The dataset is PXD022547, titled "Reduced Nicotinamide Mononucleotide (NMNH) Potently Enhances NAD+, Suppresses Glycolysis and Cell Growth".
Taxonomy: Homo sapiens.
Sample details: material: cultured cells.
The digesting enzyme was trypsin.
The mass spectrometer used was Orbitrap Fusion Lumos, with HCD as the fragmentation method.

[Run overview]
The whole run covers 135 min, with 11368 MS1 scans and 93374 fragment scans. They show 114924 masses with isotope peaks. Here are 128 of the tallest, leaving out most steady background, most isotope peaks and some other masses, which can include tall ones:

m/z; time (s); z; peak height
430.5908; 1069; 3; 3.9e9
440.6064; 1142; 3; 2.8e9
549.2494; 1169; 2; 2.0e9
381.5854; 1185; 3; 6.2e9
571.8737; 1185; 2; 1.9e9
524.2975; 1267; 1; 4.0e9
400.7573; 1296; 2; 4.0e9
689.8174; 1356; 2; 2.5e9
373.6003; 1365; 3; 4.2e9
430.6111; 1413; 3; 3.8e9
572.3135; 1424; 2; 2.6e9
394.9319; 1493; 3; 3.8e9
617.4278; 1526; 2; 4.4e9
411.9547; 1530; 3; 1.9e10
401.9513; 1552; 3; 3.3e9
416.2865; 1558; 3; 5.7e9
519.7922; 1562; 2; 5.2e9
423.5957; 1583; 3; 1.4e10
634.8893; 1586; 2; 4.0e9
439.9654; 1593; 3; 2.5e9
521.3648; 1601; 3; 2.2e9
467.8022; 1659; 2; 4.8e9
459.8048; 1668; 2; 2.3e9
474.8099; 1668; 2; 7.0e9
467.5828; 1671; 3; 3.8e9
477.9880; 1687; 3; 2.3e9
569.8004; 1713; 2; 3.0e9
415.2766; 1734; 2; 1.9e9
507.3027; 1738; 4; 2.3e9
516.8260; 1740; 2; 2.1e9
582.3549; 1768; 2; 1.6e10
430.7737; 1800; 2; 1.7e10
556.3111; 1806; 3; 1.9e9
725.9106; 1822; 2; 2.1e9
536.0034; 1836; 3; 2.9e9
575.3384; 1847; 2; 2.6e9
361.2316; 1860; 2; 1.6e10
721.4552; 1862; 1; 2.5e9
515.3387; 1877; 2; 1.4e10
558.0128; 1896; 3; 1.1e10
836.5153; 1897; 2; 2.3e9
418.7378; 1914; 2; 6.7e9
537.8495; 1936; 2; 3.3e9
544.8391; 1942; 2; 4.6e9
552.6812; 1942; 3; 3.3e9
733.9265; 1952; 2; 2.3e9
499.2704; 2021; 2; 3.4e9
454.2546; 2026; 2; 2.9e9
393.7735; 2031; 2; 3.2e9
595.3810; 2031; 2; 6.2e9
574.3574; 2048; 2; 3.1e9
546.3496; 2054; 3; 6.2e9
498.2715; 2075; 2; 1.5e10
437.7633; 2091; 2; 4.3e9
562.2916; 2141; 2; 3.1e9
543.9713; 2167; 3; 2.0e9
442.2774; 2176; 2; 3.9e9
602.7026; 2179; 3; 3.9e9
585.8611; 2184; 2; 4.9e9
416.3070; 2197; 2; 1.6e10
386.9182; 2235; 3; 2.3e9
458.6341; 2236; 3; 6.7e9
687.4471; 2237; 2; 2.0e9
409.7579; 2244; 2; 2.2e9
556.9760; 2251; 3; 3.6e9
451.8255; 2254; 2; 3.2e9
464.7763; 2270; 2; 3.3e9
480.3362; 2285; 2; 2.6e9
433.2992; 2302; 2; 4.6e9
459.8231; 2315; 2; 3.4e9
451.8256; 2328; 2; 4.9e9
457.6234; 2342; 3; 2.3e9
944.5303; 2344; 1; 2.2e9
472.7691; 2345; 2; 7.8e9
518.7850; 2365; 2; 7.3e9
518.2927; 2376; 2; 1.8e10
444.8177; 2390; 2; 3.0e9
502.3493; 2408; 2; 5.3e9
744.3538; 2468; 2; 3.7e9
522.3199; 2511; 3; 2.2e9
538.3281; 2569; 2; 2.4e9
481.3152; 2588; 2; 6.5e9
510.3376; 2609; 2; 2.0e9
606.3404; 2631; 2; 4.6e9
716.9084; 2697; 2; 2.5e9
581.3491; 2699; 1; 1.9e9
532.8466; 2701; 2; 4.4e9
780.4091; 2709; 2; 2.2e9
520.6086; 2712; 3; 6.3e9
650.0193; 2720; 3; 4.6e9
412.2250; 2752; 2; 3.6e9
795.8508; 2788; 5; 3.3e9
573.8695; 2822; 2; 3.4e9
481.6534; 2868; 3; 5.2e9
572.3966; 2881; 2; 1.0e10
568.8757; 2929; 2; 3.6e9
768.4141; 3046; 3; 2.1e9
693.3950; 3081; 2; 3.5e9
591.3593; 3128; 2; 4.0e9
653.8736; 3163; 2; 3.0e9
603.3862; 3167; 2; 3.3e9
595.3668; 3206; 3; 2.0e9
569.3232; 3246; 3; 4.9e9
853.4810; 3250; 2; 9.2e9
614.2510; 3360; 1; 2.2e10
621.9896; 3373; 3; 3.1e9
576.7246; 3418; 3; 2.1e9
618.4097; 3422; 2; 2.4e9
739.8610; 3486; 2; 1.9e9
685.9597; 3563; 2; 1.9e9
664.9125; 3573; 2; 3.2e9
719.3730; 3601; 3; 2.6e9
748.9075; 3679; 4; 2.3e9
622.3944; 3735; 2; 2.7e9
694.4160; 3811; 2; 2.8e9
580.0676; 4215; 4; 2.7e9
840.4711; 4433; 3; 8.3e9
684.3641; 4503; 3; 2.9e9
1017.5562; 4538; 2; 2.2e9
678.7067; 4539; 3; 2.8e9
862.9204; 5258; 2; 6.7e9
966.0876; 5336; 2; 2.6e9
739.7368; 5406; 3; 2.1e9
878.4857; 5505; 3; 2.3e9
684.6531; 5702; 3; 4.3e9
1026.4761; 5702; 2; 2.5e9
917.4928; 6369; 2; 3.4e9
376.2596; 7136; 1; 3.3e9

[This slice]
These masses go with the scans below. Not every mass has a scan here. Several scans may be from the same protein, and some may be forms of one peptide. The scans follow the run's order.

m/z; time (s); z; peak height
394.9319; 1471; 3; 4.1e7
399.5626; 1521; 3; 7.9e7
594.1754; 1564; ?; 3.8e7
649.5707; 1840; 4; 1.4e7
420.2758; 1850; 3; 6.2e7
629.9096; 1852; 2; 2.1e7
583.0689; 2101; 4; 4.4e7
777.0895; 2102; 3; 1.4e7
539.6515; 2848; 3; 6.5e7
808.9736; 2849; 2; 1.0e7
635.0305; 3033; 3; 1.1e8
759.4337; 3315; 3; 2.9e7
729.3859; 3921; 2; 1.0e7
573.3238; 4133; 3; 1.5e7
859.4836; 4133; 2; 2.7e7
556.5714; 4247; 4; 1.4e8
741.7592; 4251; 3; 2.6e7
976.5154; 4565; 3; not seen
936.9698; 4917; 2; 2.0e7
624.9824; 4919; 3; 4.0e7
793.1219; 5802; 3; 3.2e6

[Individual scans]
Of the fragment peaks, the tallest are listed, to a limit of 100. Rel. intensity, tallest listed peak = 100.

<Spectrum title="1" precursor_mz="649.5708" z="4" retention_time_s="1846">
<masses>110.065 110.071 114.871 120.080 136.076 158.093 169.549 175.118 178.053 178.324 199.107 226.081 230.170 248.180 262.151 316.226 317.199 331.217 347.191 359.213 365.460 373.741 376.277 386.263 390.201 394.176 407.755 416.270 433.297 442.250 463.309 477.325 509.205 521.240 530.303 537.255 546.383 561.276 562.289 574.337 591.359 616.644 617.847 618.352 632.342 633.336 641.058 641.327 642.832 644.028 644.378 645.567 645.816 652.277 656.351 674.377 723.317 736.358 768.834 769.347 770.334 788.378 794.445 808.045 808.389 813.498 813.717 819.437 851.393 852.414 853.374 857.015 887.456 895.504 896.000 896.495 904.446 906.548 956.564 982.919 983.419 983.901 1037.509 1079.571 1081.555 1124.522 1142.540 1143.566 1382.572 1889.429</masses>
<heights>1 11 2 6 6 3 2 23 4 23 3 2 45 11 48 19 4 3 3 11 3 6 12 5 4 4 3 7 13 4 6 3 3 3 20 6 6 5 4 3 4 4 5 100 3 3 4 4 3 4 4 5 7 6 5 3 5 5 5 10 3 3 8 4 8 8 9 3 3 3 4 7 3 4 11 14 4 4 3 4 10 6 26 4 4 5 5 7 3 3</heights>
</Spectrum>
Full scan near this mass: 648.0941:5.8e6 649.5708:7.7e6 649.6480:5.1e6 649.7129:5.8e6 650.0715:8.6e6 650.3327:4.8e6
Suggested sequence: (tmt)-C(cam)MMAQYNRHDSPEDVK(tmt)R
Probability correct: 0.99
Source protein: Stress-induced-phosphoprotein 1 (STIP1, P31948)
Marked peaks:
- 110.071: Imm-H
- 136.076: Imm-Y
- 158.093: y1-NH3
- 175.118: y1
- 230.170: tag ion
- 316.226: y3++
- 373.741: y4++
- 390.201: b1
- 521.240: b2
- 530.303: y7++
- 652.277: b3
- 656.351: y9++
- 723.317: b4
- 768.834: b10++
- 982.919: b14++

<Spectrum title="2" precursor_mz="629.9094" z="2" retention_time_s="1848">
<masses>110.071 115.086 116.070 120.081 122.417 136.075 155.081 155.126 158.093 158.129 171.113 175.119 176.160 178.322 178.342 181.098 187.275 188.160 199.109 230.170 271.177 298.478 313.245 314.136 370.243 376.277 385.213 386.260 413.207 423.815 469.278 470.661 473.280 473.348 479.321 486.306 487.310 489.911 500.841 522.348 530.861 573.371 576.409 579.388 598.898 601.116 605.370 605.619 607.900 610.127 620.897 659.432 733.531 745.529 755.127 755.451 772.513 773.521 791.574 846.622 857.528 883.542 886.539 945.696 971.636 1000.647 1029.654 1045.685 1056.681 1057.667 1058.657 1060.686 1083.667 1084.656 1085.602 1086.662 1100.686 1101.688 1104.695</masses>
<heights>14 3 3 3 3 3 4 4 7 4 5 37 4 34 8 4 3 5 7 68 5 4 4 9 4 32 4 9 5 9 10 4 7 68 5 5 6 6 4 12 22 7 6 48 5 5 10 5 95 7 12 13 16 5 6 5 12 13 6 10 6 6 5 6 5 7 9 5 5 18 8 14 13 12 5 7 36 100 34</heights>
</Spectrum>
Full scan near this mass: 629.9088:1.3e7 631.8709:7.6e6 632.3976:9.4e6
Suggested sequence: TPDVLK(tmt)K(tmt)
Probability correct: 0.99
Source protein: Stress-induced-phosphoprotein 1 (STIP1, P31948)
Marked peaks:
- 171.113: a2
- 181.098: b2-H2O
- 199.109: b2
- 230.170: tag ion
- 314.136: b3
- 376.277: y1
- 413.207: b4
- 473.348: y4++
- 522.348: y5-NH3++
- 530.861: y5++
- 579.388: y6++
- 733.531: y2
- 846.622: y3
- 883.542: b6
- 945.696: y4

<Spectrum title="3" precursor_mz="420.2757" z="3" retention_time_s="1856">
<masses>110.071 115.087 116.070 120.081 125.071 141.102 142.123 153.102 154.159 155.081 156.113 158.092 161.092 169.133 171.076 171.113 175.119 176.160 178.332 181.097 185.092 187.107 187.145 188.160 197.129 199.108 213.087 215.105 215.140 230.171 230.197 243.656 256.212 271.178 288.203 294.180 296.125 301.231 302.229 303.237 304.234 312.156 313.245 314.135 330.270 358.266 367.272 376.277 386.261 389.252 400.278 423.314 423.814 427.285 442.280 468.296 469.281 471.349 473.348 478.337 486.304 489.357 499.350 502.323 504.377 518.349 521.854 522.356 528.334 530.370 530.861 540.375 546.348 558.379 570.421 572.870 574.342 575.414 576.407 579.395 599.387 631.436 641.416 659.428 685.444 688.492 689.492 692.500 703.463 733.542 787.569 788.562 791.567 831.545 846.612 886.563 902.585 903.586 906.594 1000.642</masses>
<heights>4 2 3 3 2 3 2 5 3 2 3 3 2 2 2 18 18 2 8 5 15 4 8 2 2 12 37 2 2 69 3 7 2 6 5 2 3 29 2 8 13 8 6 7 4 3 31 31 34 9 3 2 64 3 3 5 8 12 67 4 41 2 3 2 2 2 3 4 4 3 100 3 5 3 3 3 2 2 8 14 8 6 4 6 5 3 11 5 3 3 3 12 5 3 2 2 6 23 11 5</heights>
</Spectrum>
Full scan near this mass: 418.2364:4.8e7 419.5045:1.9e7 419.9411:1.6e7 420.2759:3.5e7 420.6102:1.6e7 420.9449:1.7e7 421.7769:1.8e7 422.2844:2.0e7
The same neutral mass as scan 2, at another charge and at about the same time. Shared peaks include that scan's b2, b3, y1, y2, y3, y4++ and y5++.
Suggested sequence: TPDVLK(tmt)K(tmt)
Probability correct: 0.99
Source protein: Stress-induced-phosphoprotein 1 (STIP1, P31948)
Marked peaks:
- 171.113: a2
- 181.097: b2-H2O
- 199.108: b2
- 230.171: tag ion
- 296.125: b3-H2O
- 312.156: PDV internal
- 314.135: b3
- 358.266: y1-H2O
- 367.272: y2++
- 376.277: y1
- 423.814: y3++
- 442.280: b6++
- 473.348: y4++
- 521.854: y5-H2O++
- 522.356: y5-H2O++ isotope
- 530.861: y5++
- 570.421: VLK(tmt) internal
- 685.444: DVLK(tmt) internal
- 733.542: y2
- 846.612: y3

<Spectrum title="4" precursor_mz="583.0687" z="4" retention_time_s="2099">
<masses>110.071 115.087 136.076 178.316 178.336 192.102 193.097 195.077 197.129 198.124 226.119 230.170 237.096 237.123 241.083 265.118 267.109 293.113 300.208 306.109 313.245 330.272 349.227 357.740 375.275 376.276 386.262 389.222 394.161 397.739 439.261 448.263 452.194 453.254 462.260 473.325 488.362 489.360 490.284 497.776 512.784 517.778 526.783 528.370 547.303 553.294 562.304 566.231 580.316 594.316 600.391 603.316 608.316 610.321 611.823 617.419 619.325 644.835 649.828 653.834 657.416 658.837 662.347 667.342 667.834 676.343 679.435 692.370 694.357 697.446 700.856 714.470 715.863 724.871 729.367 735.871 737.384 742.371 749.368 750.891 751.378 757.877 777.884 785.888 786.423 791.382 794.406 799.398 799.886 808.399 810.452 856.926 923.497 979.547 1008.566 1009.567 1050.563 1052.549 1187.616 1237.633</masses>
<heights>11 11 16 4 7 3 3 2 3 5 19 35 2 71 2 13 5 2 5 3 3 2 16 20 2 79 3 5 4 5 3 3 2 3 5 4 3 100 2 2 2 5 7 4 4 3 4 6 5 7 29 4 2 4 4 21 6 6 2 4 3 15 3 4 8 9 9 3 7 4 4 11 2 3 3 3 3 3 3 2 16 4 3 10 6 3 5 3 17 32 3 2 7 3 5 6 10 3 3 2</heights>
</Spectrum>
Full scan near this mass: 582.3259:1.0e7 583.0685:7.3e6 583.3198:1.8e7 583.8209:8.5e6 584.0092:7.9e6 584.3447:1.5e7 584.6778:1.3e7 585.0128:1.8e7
Suggested sequence: TYEEGLK(tmt)HEANNPQLK(tmt)
Probability correct: 0.99
Source protein: Stress-induced-phosphoprotein 1 (STIP1, P31948)
Marked peaks:
- 110.071: Imm-H
- 136.076: Imm-Y
- 198.124: PQ-CO internal
- 226.119: PQ internal
- 230.170: tag ion
- 237.123: a2
- 265.118: b2
- 267.109: HE internal
- 293.113: YE internal
- 349.227: y4-NH3++
- 357.740: y4++
- 376.276: y1
- 394.161: b3
- 489.360: y2
- 528.370: GLK(tmt) internal
- 594.316: b8++
- 600.391: y3-NH3
- 617.419: y3
- 649.828: b9-H2O++
- 657.416: EGLK(tmt) internal
- 658.837: b9++
- 694.357: b10++
- 697.446: y4-NH3
- 714.470: y4
- 742.371: b11-H2O++
- 751.378: b11++
- 799.398: b12-H2O++
- 799.886: b12-NH3++
- 808.399: b12++
- 856.926: b13++
- 1050.563: b7
- 1187.616: b8

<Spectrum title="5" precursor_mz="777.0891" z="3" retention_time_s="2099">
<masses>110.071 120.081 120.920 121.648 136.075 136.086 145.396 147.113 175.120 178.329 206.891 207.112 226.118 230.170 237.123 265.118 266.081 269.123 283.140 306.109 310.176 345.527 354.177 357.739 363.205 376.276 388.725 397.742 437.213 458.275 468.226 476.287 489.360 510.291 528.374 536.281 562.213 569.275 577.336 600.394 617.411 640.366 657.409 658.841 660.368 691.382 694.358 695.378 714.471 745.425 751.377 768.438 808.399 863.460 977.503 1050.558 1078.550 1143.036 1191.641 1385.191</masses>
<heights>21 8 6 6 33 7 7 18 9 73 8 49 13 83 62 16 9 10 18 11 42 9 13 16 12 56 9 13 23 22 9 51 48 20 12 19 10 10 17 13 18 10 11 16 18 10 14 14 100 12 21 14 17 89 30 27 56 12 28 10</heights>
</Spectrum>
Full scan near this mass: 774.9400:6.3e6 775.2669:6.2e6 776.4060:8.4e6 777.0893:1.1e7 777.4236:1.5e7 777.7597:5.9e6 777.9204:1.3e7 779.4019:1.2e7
The same neutral mass as scan 4, at another charge and at about the same time. The peaks in common include scan 4's b9++, b10++, b11++, b12++, y1, y2, y4 and y4++.
Suggested sequence: TYEEGLK(tmt)HEANNPQLK(tmt)
Probability correct: 0.99
Source protein: Stress-induced-phosphoprotein 1 (STIP1, P31948)
Marked peaks:
- 110.071: Imm-H
- 136.075: Imm-Y
- 230.170: tag ion
- 237.123: a2
- 265.118: b2
- 357.739: y4++
- 376.276: y1
- 489.360: y2
- 528.374: GLK(tmt) internal
- 562.213: b5-H2O
- 600.394: y3-NH3
- 657.409: EGLK(tmt) internal
- 658.841: b9++
- 694.358: b10++
- 714.471: y4
- 751.377: b11++
- 808.399: b12++
- 977.503: b15++
- 1050.558: b7

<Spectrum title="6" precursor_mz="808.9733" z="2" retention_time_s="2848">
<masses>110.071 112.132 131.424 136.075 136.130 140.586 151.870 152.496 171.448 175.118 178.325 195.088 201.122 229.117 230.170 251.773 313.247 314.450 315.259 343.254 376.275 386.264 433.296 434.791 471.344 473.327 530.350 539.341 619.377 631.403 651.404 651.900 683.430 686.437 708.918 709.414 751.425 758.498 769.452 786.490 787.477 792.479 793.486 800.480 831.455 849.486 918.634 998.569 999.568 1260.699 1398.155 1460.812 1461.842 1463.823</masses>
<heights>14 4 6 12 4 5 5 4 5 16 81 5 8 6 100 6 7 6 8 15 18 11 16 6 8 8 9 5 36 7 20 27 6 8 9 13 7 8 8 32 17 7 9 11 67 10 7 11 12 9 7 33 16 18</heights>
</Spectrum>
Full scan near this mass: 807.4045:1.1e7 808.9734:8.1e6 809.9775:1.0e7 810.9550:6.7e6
Suggested sequence: TVDLK(tmt)PDWGK(tmt)
Probability correct: 0.99
Source protein: Stress-induced-phosphoprotein 1 (STIP1, P31948)
Marked peaks:
- 201.122: b2
- 230.170: tag ion
- 376.275: y1
- 433.296: y2
- 619.377: y3
- 651.404: y7++
- 651.900: y7++ isotope
- 683.430: DLK(tmt)P internal
- 708.918: y8++
- 709.414: y8++ isotope
- 758.498: a5
- 786.490: b5
- 831.455: y5
- 998.569: b7
- 999.568: b7 isotope

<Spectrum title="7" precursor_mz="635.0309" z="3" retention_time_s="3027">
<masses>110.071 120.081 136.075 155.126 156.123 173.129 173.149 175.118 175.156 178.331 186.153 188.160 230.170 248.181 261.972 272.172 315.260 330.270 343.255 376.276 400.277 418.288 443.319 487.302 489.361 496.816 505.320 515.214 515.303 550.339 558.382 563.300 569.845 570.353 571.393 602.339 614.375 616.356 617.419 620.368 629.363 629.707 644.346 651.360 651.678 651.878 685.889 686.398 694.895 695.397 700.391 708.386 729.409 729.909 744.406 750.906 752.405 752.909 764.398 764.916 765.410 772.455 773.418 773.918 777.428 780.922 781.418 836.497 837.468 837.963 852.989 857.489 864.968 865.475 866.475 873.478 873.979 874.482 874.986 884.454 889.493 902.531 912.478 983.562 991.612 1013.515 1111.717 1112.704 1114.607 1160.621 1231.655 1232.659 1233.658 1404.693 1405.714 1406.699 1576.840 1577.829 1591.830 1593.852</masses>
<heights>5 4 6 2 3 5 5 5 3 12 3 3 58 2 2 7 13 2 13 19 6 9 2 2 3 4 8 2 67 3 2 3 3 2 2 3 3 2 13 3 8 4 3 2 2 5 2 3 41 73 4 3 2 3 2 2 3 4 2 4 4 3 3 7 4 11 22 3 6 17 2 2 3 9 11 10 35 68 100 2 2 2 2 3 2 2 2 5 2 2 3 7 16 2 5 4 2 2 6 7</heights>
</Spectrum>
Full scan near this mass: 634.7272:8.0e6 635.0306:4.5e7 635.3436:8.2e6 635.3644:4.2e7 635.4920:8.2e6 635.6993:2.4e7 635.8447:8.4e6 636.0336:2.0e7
Suggested sequence: (tmt)-IGN(deam)SYFK(tmt)EEK(tmt)
Probability correct: 0.99
Source protein: Stress-induced-phosphoprotein 1 (STIP1, P31948)
Marked peaks:
- 120.081: Imm-F
- 136.075: Imm-Y
- 230.170: tag ion
- 315.260: a1
- 343.255: b1
- 376.276: y1
- 400.277: b2
- 487.302: a3
- 505.320: y2
- 515.303: b3
- 569.845: y5++
- 602.339: b4
- 616.356: y3-H2O
- 629.363: precursor-NH3+++
- 685.889: y7-H2O++
- 694.895: y7++
- 752.405: y8++
- 752.909: y8++ isotope
- 764.398: b9++
- 765.410: b5
- 780.922: y9++
- 912.478: b6
- 991.612: y4

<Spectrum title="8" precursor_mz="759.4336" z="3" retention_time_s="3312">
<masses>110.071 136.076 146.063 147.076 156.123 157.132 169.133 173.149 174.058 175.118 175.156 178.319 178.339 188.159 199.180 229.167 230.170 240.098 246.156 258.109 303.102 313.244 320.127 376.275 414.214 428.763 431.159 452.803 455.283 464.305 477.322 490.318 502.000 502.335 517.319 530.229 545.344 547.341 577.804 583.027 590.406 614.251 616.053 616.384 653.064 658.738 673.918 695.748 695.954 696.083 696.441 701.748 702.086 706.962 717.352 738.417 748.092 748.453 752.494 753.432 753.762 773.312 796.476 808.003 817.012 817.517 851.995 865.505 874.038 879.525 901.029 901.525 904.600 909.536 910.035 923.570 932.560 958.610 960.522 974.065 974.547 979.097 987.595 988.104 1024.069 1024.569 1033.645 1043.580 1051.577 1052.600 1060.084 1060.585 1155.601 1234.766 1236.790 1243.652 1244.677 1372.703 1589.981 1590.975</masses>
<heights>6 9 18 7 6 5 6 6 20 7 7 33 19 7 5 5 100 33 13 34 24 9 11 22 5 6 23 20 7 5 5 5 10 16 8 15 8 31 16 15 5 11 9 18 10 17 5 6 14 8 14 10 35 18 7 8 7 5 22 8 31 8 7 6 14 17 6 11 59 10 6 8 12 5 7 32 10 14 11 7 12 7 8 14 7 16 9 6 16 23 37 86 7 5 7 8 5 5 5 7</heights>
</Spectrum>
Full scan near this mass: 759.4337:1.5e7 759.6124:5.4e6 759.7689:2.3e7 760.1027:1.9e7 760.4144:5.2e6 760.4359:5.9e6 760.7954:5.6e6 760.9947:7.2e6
Suggested sequence: (ac)-MEQVNELK(tmt)EK(tmt)GNK(tmt)
Probability correct: 0.99
Source protein: Stress-induced-phosphoprotein 1 (STIP1, P31948)
Marked peaks:
- 146.063: a1
- 174.058: b1
- 230.170: tag ion
- 303.102: b2
- 376.275: y1
- 431.159: b3
- 452.803: y4++
- 490.318: y2
- 517.319: y5++
- 530.229: b4
- 547.341: y3
- 616.053: y10+++
- 616.384: y10+++ isotope
- 658.738: y11+++
- 695.954: y6++
- 701.748: y12+++
- 752.494: y7++
- 753.432: precursor-H2O+++
- 753.762: precursor-NH3+++
- 773.312: b6
- 808.003: y8-H2O++
- 817.012: y8++
- 817.517: y8++ isotope
- 874.038: y9++
- 904.600: y4
- 923.570: y10++
- 979.097: y11-NH3++
- 987.595: y11++
- 988.104: y11++ isotope
- 1033.645: y5
- 1243.652: b8
- 1372.703: b9

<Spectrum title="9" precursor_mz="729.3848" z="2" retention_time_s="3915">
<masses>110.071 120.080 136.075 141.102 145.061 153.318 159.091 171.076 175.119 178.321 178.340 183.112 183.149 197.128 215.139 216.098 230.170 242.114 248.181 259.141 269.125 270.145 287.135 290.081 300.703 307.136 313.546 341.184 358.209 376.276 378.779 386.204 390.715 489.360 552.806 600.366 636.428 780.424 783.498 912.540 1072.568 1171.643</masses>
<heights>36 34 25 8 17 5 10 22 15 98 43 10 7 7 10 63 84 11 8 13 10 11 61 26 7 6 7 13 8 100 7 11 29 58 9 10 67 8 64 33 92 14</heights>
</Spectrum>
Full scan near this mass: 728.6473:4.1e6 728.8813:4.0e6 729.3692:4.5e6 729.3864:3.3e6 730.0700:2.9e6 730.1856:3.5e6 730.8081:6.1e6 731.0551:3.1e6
Suggested sequence: SGAAVC(cam)EFFLK(tmt)
Probability correct: 0.99
Source protein: Cleavage and polyadenylation specificity factor subunit 4 (CPSF4, O95639)
Marked peaks:
- 120.080: Imm-F
- 145.061: b2
- 216.098: b3
- 230.170: tag ion
- 259.141: a4
- 269.125: b4-H2O
- 287.135: b4
- 290.081: C(cam)E internal
- 358.209: a5
- 376.276: y1
- 386.204: b5
- 489.360: y2
- 636.428: y3
- 783.498: y4
- 912.540: y5
- 1072.568: y6
- 1171.643: y7

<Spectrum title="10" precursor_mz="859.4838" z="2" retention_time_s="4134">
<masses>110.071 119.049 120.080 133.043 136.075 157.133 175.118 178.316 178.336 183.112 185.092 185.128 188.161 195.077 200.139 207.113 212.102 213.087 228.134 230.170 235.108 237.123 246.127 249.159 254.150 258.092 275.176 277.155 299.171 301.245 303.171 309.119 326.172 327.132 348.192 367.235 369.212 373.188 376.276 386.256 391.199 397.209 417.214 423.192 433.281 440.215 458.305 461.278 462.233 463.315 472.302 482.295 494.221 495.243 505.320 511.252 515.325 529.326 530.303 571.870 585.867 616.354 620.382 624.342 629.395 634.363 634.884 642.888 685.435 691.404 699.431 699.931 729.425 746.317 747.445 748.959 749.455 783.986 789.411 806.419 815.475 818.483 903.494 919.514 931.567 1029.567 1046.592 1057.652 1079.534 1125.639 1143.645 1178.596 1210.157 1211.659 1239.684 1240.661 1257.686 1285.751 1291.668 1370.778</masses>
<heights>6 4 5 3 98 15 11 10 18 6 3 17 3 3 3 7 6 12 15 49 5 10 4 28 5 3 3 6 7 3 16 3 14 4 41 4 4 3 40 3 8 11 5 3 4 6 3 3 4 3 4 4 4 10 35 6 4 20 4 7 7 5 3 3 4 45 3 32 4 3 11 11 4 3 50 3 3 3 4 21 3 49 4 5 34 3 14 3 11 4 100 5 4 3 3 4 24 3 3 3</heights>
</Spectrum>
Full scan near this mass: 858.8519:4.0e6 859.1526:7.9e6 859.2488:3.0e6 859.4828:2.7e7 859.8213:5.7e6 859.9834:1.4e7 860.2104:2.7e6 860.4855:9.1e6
Suggested sequence: LAYINPDLALEEK(tmt)
Probability correct: 0.99
Source protein: Stress-induced-phosphoprotein 1 (STIP1, P31948)
Marked peaks:
- 136.075: Imm-Y
- 157.133: a2
- 185.092: PD-CO internal
- 185.128: b2
- 200.139: IN-CO internal
- 207.113: AY-CO internal
- 212.102: NP internal
- 213.087: PD internal
- 228.134: IN internal
- 230.170: tag ion
- 235.108: AY internal
- 249.159: YI-CO internal
- 277.155: YI internal
- 326.172: PDL internal
- 327.132: NPD internal
- 348.192: b3
- 376.276: y1
- 391.199: YIN internal
- 397.209: PDLA internal
- 433.281: a4
- 440.215: INPD internal
- 461.278: b4
- 462.233: AYIN internal
- 505.320: y2
- 616.354: y3-H2O
- 634.363: y3
- 747.445: y4
- 818.483: y5
- 931.567: y6
- 1029.567: y7-NH3
- 1046.592: y7
- 1125.639: y8-H2O
- 1143.645: y8
- 1239.684: y9-H2O
- 1240.661: y9-NH3
- 1257.686: y9
- 1370.778: y10

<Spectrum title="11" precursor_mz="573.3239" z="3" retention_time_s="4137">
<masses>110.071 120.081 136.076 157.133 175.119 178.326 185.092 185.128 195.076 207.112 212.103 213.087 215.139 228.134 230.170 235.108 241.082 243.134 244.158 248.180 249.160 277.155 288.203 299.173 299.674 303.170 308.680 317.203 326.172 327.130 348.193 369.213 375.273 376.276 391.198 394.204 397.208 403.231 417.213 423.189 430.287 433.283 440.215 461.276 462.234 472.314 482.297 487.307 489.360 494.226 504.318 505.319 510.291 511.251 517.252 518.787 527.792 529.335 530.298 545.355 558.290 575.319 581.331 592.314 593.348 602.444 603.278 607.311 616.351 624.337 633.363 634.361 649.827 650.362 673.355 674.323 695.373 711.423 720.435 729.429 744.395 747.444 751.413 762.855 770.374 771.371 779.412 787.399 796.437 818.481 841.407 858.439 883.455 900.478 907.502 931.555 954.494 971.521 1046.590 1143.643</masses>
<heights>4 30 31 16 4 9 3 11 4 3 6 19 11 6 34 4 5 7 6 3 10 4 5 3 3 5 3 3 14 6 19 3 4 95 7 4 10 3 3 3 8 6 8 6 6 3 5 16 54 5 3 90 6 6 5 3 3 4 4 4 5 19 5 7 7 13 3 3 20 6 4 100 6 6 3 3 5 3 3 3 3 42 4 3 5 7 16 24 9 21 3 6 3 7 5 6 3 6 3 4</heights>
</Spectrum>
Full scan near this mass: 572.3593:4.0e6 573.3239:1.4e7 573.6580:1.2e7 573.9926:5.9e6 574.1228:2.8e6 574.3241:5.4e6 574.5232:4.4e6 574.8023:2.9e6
The same neutral mass as scan 10, at another charge and at about the same time. Recurring here: scan 10's b4, y1, y2, y3, y4, y5, y7 and y8.
Suggested sequence: LAYINPDLALEEK(tmt)
Probability correct: 0.99
Source protein: Stress-induced-phosphoprotein 1 (STIP1, P31948)
Marked peaks:
- 136.076: Imm-Y
- 157.133: a2
- 185.092: PD-CO internal
- 185.128: b2
- 207.112: AY-CO internal
- 212.103: NP internal
- 213.087: PD internal
- 215.139: LE-CO internal
- 228.134: IN internal
- 230.170: tag ion
- 235.108: AY internal
- 243.134: LE internal
- 244.158: y2-H2O++
- 249.160: YI-CO internal
- 277.155: YI internal
- 308.680: y3-H2O++
- 326.172: PDL internal
- 327.130: NPD internal
- 348.193: b3
- 376.276: y1
- 391.198: YIN internal
- 397.208: PDLA internal
- 433.283: a4
- 440.215: INPD internal
- 461.276: b4
- 462.234: AYIN internal
- 487.307: y2-H2O
- 505.319: y2
- 510.291: PDLAL internal
- 558.290: b5-NH3
- 575.319: b5
- 616.351: y3-H2O
- 634.361: y3
- 729.429: y4-H2O
- 747.444: y4
- 770.374: b7-NH3
- 787.399: b7
- 818.481: y5
- 883.455: b8-NH3
- 900.478: b8
- 954.494: b9-NH3
- 971.521: b9
- 1046.590: y7
- 1143.643: y8

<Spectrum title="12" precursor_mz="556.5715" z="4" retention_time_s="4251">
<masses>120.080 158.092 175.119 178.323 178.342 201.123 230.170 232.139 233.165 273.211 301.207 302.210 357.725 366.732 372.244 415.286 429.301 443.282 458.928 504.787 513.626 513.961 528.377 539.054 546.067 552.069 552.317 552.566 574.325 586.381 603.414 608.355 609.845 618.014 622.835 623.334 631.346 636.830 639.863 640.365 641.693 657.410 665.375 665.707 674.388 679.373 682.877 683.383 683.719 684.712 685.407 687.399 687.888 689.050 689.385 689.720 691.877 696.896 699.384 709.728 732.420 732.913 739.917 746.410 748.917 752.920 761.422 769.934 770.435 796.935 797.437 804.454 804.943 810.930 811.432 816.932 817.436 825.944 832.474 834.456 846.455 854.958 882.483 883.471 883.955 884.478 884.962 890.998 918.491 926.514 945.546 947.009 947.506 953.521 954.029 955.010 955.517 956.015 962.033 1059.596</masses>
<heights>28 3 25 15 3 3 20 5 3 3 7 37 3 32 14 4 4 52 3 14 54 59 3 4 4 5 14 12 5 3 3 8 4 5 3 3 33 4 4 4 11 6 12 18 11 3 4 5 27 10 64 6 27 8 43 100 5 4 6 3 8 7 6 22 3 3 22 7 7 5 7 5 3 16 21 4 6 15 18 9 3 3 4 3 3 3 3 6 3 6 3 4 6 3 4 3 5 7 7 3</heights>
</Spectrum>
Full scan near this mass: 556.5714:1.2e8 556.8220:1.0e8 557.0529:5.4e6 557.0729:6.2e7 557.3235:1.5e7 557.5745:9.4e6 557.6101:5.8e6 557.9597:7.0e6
Suggested sequence: (tmt)-AAALEFLNRFEEAK(tmt)R
Probability correct: 0.99
Source protein: Stress-induced-phosphoprotein 1 (STIP1, P31948)
Marked peaks:
- 120.080: Imm-F
- 158.092: y1-NH3
- 175.119: y1
- 230.170: tag ion
- 273.211: a1
- 301.207: b1
- 302.210: y3++
- 357.725: y4-H2O++
- 366.732: y4++
- 372.244: b2
- 415.286: a3
- 429.301: AK(tmt) internal
- 443.282: b3
- 504.787: y6++
- 513.626: y10+++
- 513.961: y10+++ isotope
- 552.069: precursor-H2O++++
- 552.317: precursor-NH3++++
- 552.566: precursor-NH3++++ isotope
- 574.325: y7-NH3++
- 586.381: y3-NH3
- 603.414: y3
- 608.355: b9++
- 618.014: y13+++
- 631.346: y8-NH3++
- 639.863: y8++
- 640.365: y8++ isotope
- 641.693: y14+++
- 657.410: a5
- 683.719: b14+++
- 685.407: b5
- 687.399: y9-H2O++
- 687.888: y9-NH3++
- 746.410: b11++
- 761.422: y10-NH3++
- 769.934: y10++
- 770.435: y10++ isotope
- 810.930: b12++
- 811.432: b12++ isotope
- 825.944: y11-NH3++
- 832.474: b6
- 834.456: y11++
- 846.455: b13++
- 882.483: y12-NH3++
- 890.998: y12++
- 926.514: y13++
- 953.521: y14-NH3++
- 954.029: y14-NH3++ isotope
- 962.033: y14++
- 1059.596: b8

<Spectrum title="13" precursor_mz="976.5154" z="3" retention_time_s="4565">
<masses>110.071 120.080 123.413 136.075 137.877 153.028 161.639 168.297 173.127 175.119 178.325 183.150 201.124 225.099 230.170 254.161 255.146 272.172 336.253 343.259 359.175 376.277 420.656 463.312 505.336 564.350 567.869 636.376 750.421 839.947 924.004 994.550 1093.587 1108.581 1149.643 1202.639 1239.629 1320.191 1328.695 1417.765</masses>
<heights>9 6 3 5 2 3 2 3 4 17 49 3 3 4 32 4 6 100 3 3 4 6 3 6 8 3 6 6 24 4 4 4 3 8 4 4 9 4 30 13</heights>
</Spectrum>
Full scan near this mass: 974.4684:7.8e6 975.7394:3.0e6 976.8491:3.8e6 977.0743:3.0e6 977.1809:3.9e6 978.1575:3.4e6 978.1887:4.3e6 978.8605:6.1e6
Suggested sequence: K(tmt)FMNPFNMPNLYQK(tmt)LESDPR
Probability correct: 0.45
Alternative assignments: (tmt)-KFMNPFNMPNLYQK(tmt)LESDPR (0.40)
These differ only in where the modification sits.
Source protein: Stress-induced-phosphoprotein 1 (STIP1, P31948)
Marked peaks for the first candidate:
- 120.080: Imm-F
- 136.075: Imm-Y
- 175.119: y1
- 230.170: tag ion
- 254.161: y2-H2O
- 255.146: y2-NH3
- 272.172: y2
- 359.175: NPF internal
- 505.336: b2
- 636.376: b3
- 750.421: b4
- 994.550: b6
- 1108.581: b7
- 1239.629: b8
- 1320.191: b18-NH3++
- 1328.695: b18++

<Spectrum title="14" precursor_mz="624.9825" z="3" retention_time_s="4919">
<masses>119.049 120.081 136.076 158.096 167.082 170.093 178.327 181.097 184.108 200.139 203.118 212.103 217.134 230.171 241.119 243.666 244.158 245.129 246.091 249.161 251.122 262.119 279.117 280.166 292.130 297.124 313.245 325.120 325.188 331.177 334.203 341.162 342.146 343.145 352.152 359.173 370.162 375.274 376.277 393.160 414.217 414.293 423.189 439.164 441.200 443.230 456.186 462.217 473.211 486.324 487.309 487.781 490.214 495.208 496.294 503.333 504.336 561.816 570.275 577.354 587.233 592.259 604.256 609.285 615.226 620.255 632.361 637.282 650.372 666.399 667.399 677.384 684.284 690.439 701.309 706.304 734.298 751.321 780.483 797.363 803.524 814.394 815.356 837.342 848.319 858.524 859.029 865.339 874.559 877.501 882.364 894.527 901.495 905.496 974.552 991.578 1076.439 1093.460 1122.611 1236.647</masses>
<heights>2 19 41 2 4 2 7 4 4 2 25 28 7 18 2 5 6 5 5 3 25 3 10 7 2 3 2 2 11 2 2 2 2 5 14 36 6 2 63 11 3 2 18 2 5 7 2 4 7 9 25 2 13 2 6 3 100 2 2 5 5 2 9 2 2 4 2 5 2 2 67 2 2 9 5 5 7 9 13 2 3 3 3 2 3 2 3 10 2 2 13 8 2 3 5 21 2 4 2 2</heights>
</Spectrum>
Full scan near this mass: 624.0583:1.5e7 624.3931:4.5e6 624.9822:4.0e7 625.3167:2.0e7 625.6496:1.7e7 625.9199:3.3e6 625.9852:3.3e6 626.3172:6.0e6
Suggested sequence: FMNPFNMPNLYQK(tmt)
Probability correct: 0.99
Source protein: Stress-induced-phosphoprotein 1 (STIP1, P31948)
Marked peaks:
- 120.081: Imm-F
- 136.076: Imm-Y
- 184.108: NP-CO internal
- 212.103: NP internal
- 217.134: PF-CO internal
- 230.171: tag ion
- 244.158: y2-NH3++
- 245.129: PF internal
- 246.091: MN internal
- 251.122: a2
- 262.119: FN internal
- 279.117: b2
- 292.130: YQ internal
- 325.188: PNL internal
- 334.203: y3++
- 343.145: MNP internal
- 359.173: NPF internal
- 376.277: y1
- 393.160: b3
- 462.217: a4
- 486.324: y2-H2O
- 487.309: y2-NH3
- 487.781: y6-NH3++
- 490.214: b4
- 496.294: y6++
- 504.336: y2
- 561.816: y7++
- 609.285: a5
- 620.255: b5-NH3
- 637.282: b5
- 650.372: y3-NH3
- 667.399: y3
- 701.309: PFNMPN internal
- 734.298: b6-NH3
- 751.321: b6
- 780.483: y4
- 865.339: b7-NH3
- 877.501: y5-NH3
- 882.364: b7
- 894.527: y5
- 974.552: y6-NH3
- 991.578: y6
- 1076.439: b9-NH3
- 1093.460: b9
- 1122.611: y7

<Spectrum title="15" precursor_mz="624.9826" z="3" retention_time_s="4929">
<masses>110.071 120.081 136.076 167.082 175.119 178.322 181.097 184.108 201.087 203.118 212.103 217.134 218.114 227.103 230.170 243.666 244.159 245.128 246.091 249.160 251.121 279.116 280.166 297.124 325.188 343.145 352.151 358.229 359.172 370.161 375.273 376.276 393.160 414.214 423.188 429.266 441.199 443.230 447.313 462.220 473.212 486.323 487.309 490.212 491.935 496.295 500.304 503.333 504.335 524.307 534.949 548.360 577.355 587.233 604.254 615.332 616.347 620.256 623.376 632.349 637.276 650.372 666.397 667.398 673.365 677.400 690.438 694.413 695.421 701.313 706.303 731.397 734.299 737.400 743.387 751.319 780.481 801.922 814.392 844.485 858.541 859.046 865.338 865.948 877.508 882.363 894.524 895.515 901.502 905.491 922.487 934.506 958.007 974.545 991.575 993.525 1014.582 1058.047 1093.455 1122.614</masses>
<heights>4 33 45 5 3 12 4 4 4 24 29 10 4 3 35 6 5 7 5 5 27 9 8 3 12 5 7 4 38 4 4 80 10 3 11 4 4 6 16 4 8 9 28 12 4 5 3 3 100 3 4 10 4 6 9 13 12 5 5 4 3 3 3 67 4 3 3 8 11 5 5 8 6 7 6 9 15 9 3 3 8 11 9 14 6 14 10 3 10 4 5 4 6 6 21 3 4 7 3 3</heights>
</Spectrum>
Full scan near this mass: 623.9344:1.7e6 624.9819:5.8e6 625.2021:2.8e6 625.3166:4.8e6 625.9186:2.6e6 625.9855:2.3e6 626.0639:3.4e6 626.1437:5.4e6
The same precursor as scan 14 and at about the same time. Recurring here: that scan's y1, y2, y3, y4, y5, y6, y6++ and y7.
Suggested sequence: FMNPFNMPNLYQK(tmt)
Probability correct: 0.99
Source protein: Stress-induced-phosphoprotein 1 (STIP1, P31948)
Marked peaks:
- 120.081: Imm-F
- 136.076: Imm-Y
- 184.108: NP-CO internal
- 212.103: NP internal
- 217.134: PF-CO internal
- 230.170: tag ion
- 244.159: y2-NH3++
- 245.128: PF internal
- 246.091: MN internal
- 251.121: a2
- 279.116: b2
- 325.188: PNL internal
- 343.145: MNP internal
- 359.172: NPF internal
- 376.276: y1
- 393.160: b3
- 473.212: NPFN internal
- 486.323: y2-H2O
- 487.309: y2-NH3
- 490.212: b4
- 496.295: y6++
- 504.335: y2
- 620.256: b5-NH3
- 637.276: b5
- 650.372: y3-NH3
- 667.398: y3
- 734.299: b6-NH3
- 751.319: b6
- 780.481: y4
- 865.338: b7-NH3
- 882.363: b7
- 894.524: y5
- 974.545: y6-NH3
- 991.575: y6
- 1093.455: b9
- 1122.614: y7

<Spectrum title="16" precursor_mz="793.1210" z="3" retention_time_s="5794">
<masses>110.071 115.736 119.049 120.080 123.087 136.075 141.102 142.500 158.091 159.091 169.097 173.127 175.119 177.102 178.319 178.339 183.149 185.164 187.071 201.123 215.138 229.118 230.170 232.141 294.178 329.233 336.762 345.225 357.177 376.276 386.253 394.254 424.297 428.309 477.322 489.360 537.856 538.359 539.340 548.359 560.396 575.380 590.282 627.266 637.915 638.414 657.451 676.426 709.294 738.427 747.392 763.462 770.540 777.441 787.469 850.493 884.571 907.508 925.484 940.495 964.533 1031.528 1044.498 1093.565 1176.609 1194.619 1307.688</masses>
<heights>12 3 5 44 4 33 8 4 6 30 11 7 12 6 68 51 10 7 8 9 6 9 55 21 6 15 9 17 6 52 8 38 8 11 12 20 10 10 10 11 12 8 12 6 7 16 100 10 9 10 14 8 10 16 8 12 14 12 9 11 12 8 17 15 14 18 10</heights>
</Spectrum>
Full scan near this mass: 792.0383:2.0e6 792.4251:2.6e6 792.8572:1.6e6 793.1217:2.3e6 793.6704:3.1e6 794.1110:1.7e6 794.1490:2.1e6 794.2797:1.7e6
Suggested sequence: (tmt)-VVFTSSGGETLWNLPAIK(tmt)
Probability correct: 0.99
Source protein: Protein dispatched homolog 1 (DISP1, Q96F81)
Marked peaks:
- 120.080: Imm-F
- 159.091: Imm-W
- 230.170: tag ion
- 329.233: b1
- 376.276: y1
- 428.309: b2
- 489.360: y2
- 560.396: y3
- 575.380: b3
- 657.451: y4
- 676.426: b4
- 763.462: b5
- 770.540: y5
- 850.493: b6
- 884.571: y6
- 907.508: b7
- 964.533: b8
- 1093.565: b9
- 1176.609: b10-H2O
- 1194.619: b10
- 1307.688: b11

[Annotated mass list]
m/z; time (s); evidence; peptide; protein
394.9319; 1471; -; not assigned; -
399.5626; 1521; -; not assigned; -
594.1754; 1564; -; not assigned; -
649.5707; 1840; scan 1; (tmt)-C(cam)MMAQYNRHDSPEDVK(tmt)R; STIP1
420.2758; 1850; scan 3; TPDVLK(tmt)K(tmt); STIP1
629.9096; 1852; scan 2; TPDVLK(tmt)K(tmt); STIP1
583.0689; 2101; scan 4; TYEEGLK(tmt)HEANNPQLK(tmt); STIP1
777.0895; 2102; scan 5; TYEEGLK(tmt)HEANNPQLK(tmt); STIP1
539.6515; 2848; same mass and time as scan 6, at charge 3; TVDLK(tmt)PDWGK(tmt); STIP1
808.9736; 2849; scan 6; TVDLK(tmt)PDWGK(tmt); STIP1
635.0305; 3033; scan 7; (tmt)-IGN(deam)SYFK(tmt)EEK(tmt); STIP1
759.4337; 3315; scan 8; (ac)-MEQVNELK(tmt)EK(tmt)GNK(tmt); STIP1
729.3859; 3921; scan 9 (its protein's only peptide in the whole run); SGAAVC(cam)EFFLK(tmt); CPSF4 (rests on one peptide)
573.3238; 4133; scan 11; LAYINPDLALEEK(tmt); STIP1
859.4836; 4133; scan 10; LAYINPDLALEEK(tmt); STIP1
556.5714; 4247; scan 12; (tmt)-AAALEFLNRFEEAK(tmt)R; STIP1
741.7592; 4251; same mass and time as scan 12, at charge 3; (tmt)-AAALEFLNRFEEAK(tmt)R; STIP1
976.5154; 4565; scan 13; K(tmt)FMNPFNMPNLYQK(tmt)LESDPR (site uncertain); STIP1
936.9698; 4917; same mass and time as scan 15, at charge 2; FMNPFNMPNLYQK(tmt); STIP1
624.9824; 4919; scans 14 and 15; FMNPFNMPNLYQK(tmt); STIP1
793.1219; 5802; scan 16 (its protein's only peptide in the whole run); (tmt)-VVFTSSGGETLWNLPAIK(tmt); DISP1 (rests on one peptide)

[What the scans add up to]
- Scans 1, 2, 3, 4, 5, 6, 7, 8, 10, 11, 12, 13, 14 and 15: 10 peptides of Stress-induced-phosphoprotein 1 (STIP1, P31948). These scans cover residues 1-13, 64-73, 79-109, 123-142, 306-315, 332-338, 352-364 and 471-487 of its 543 residues.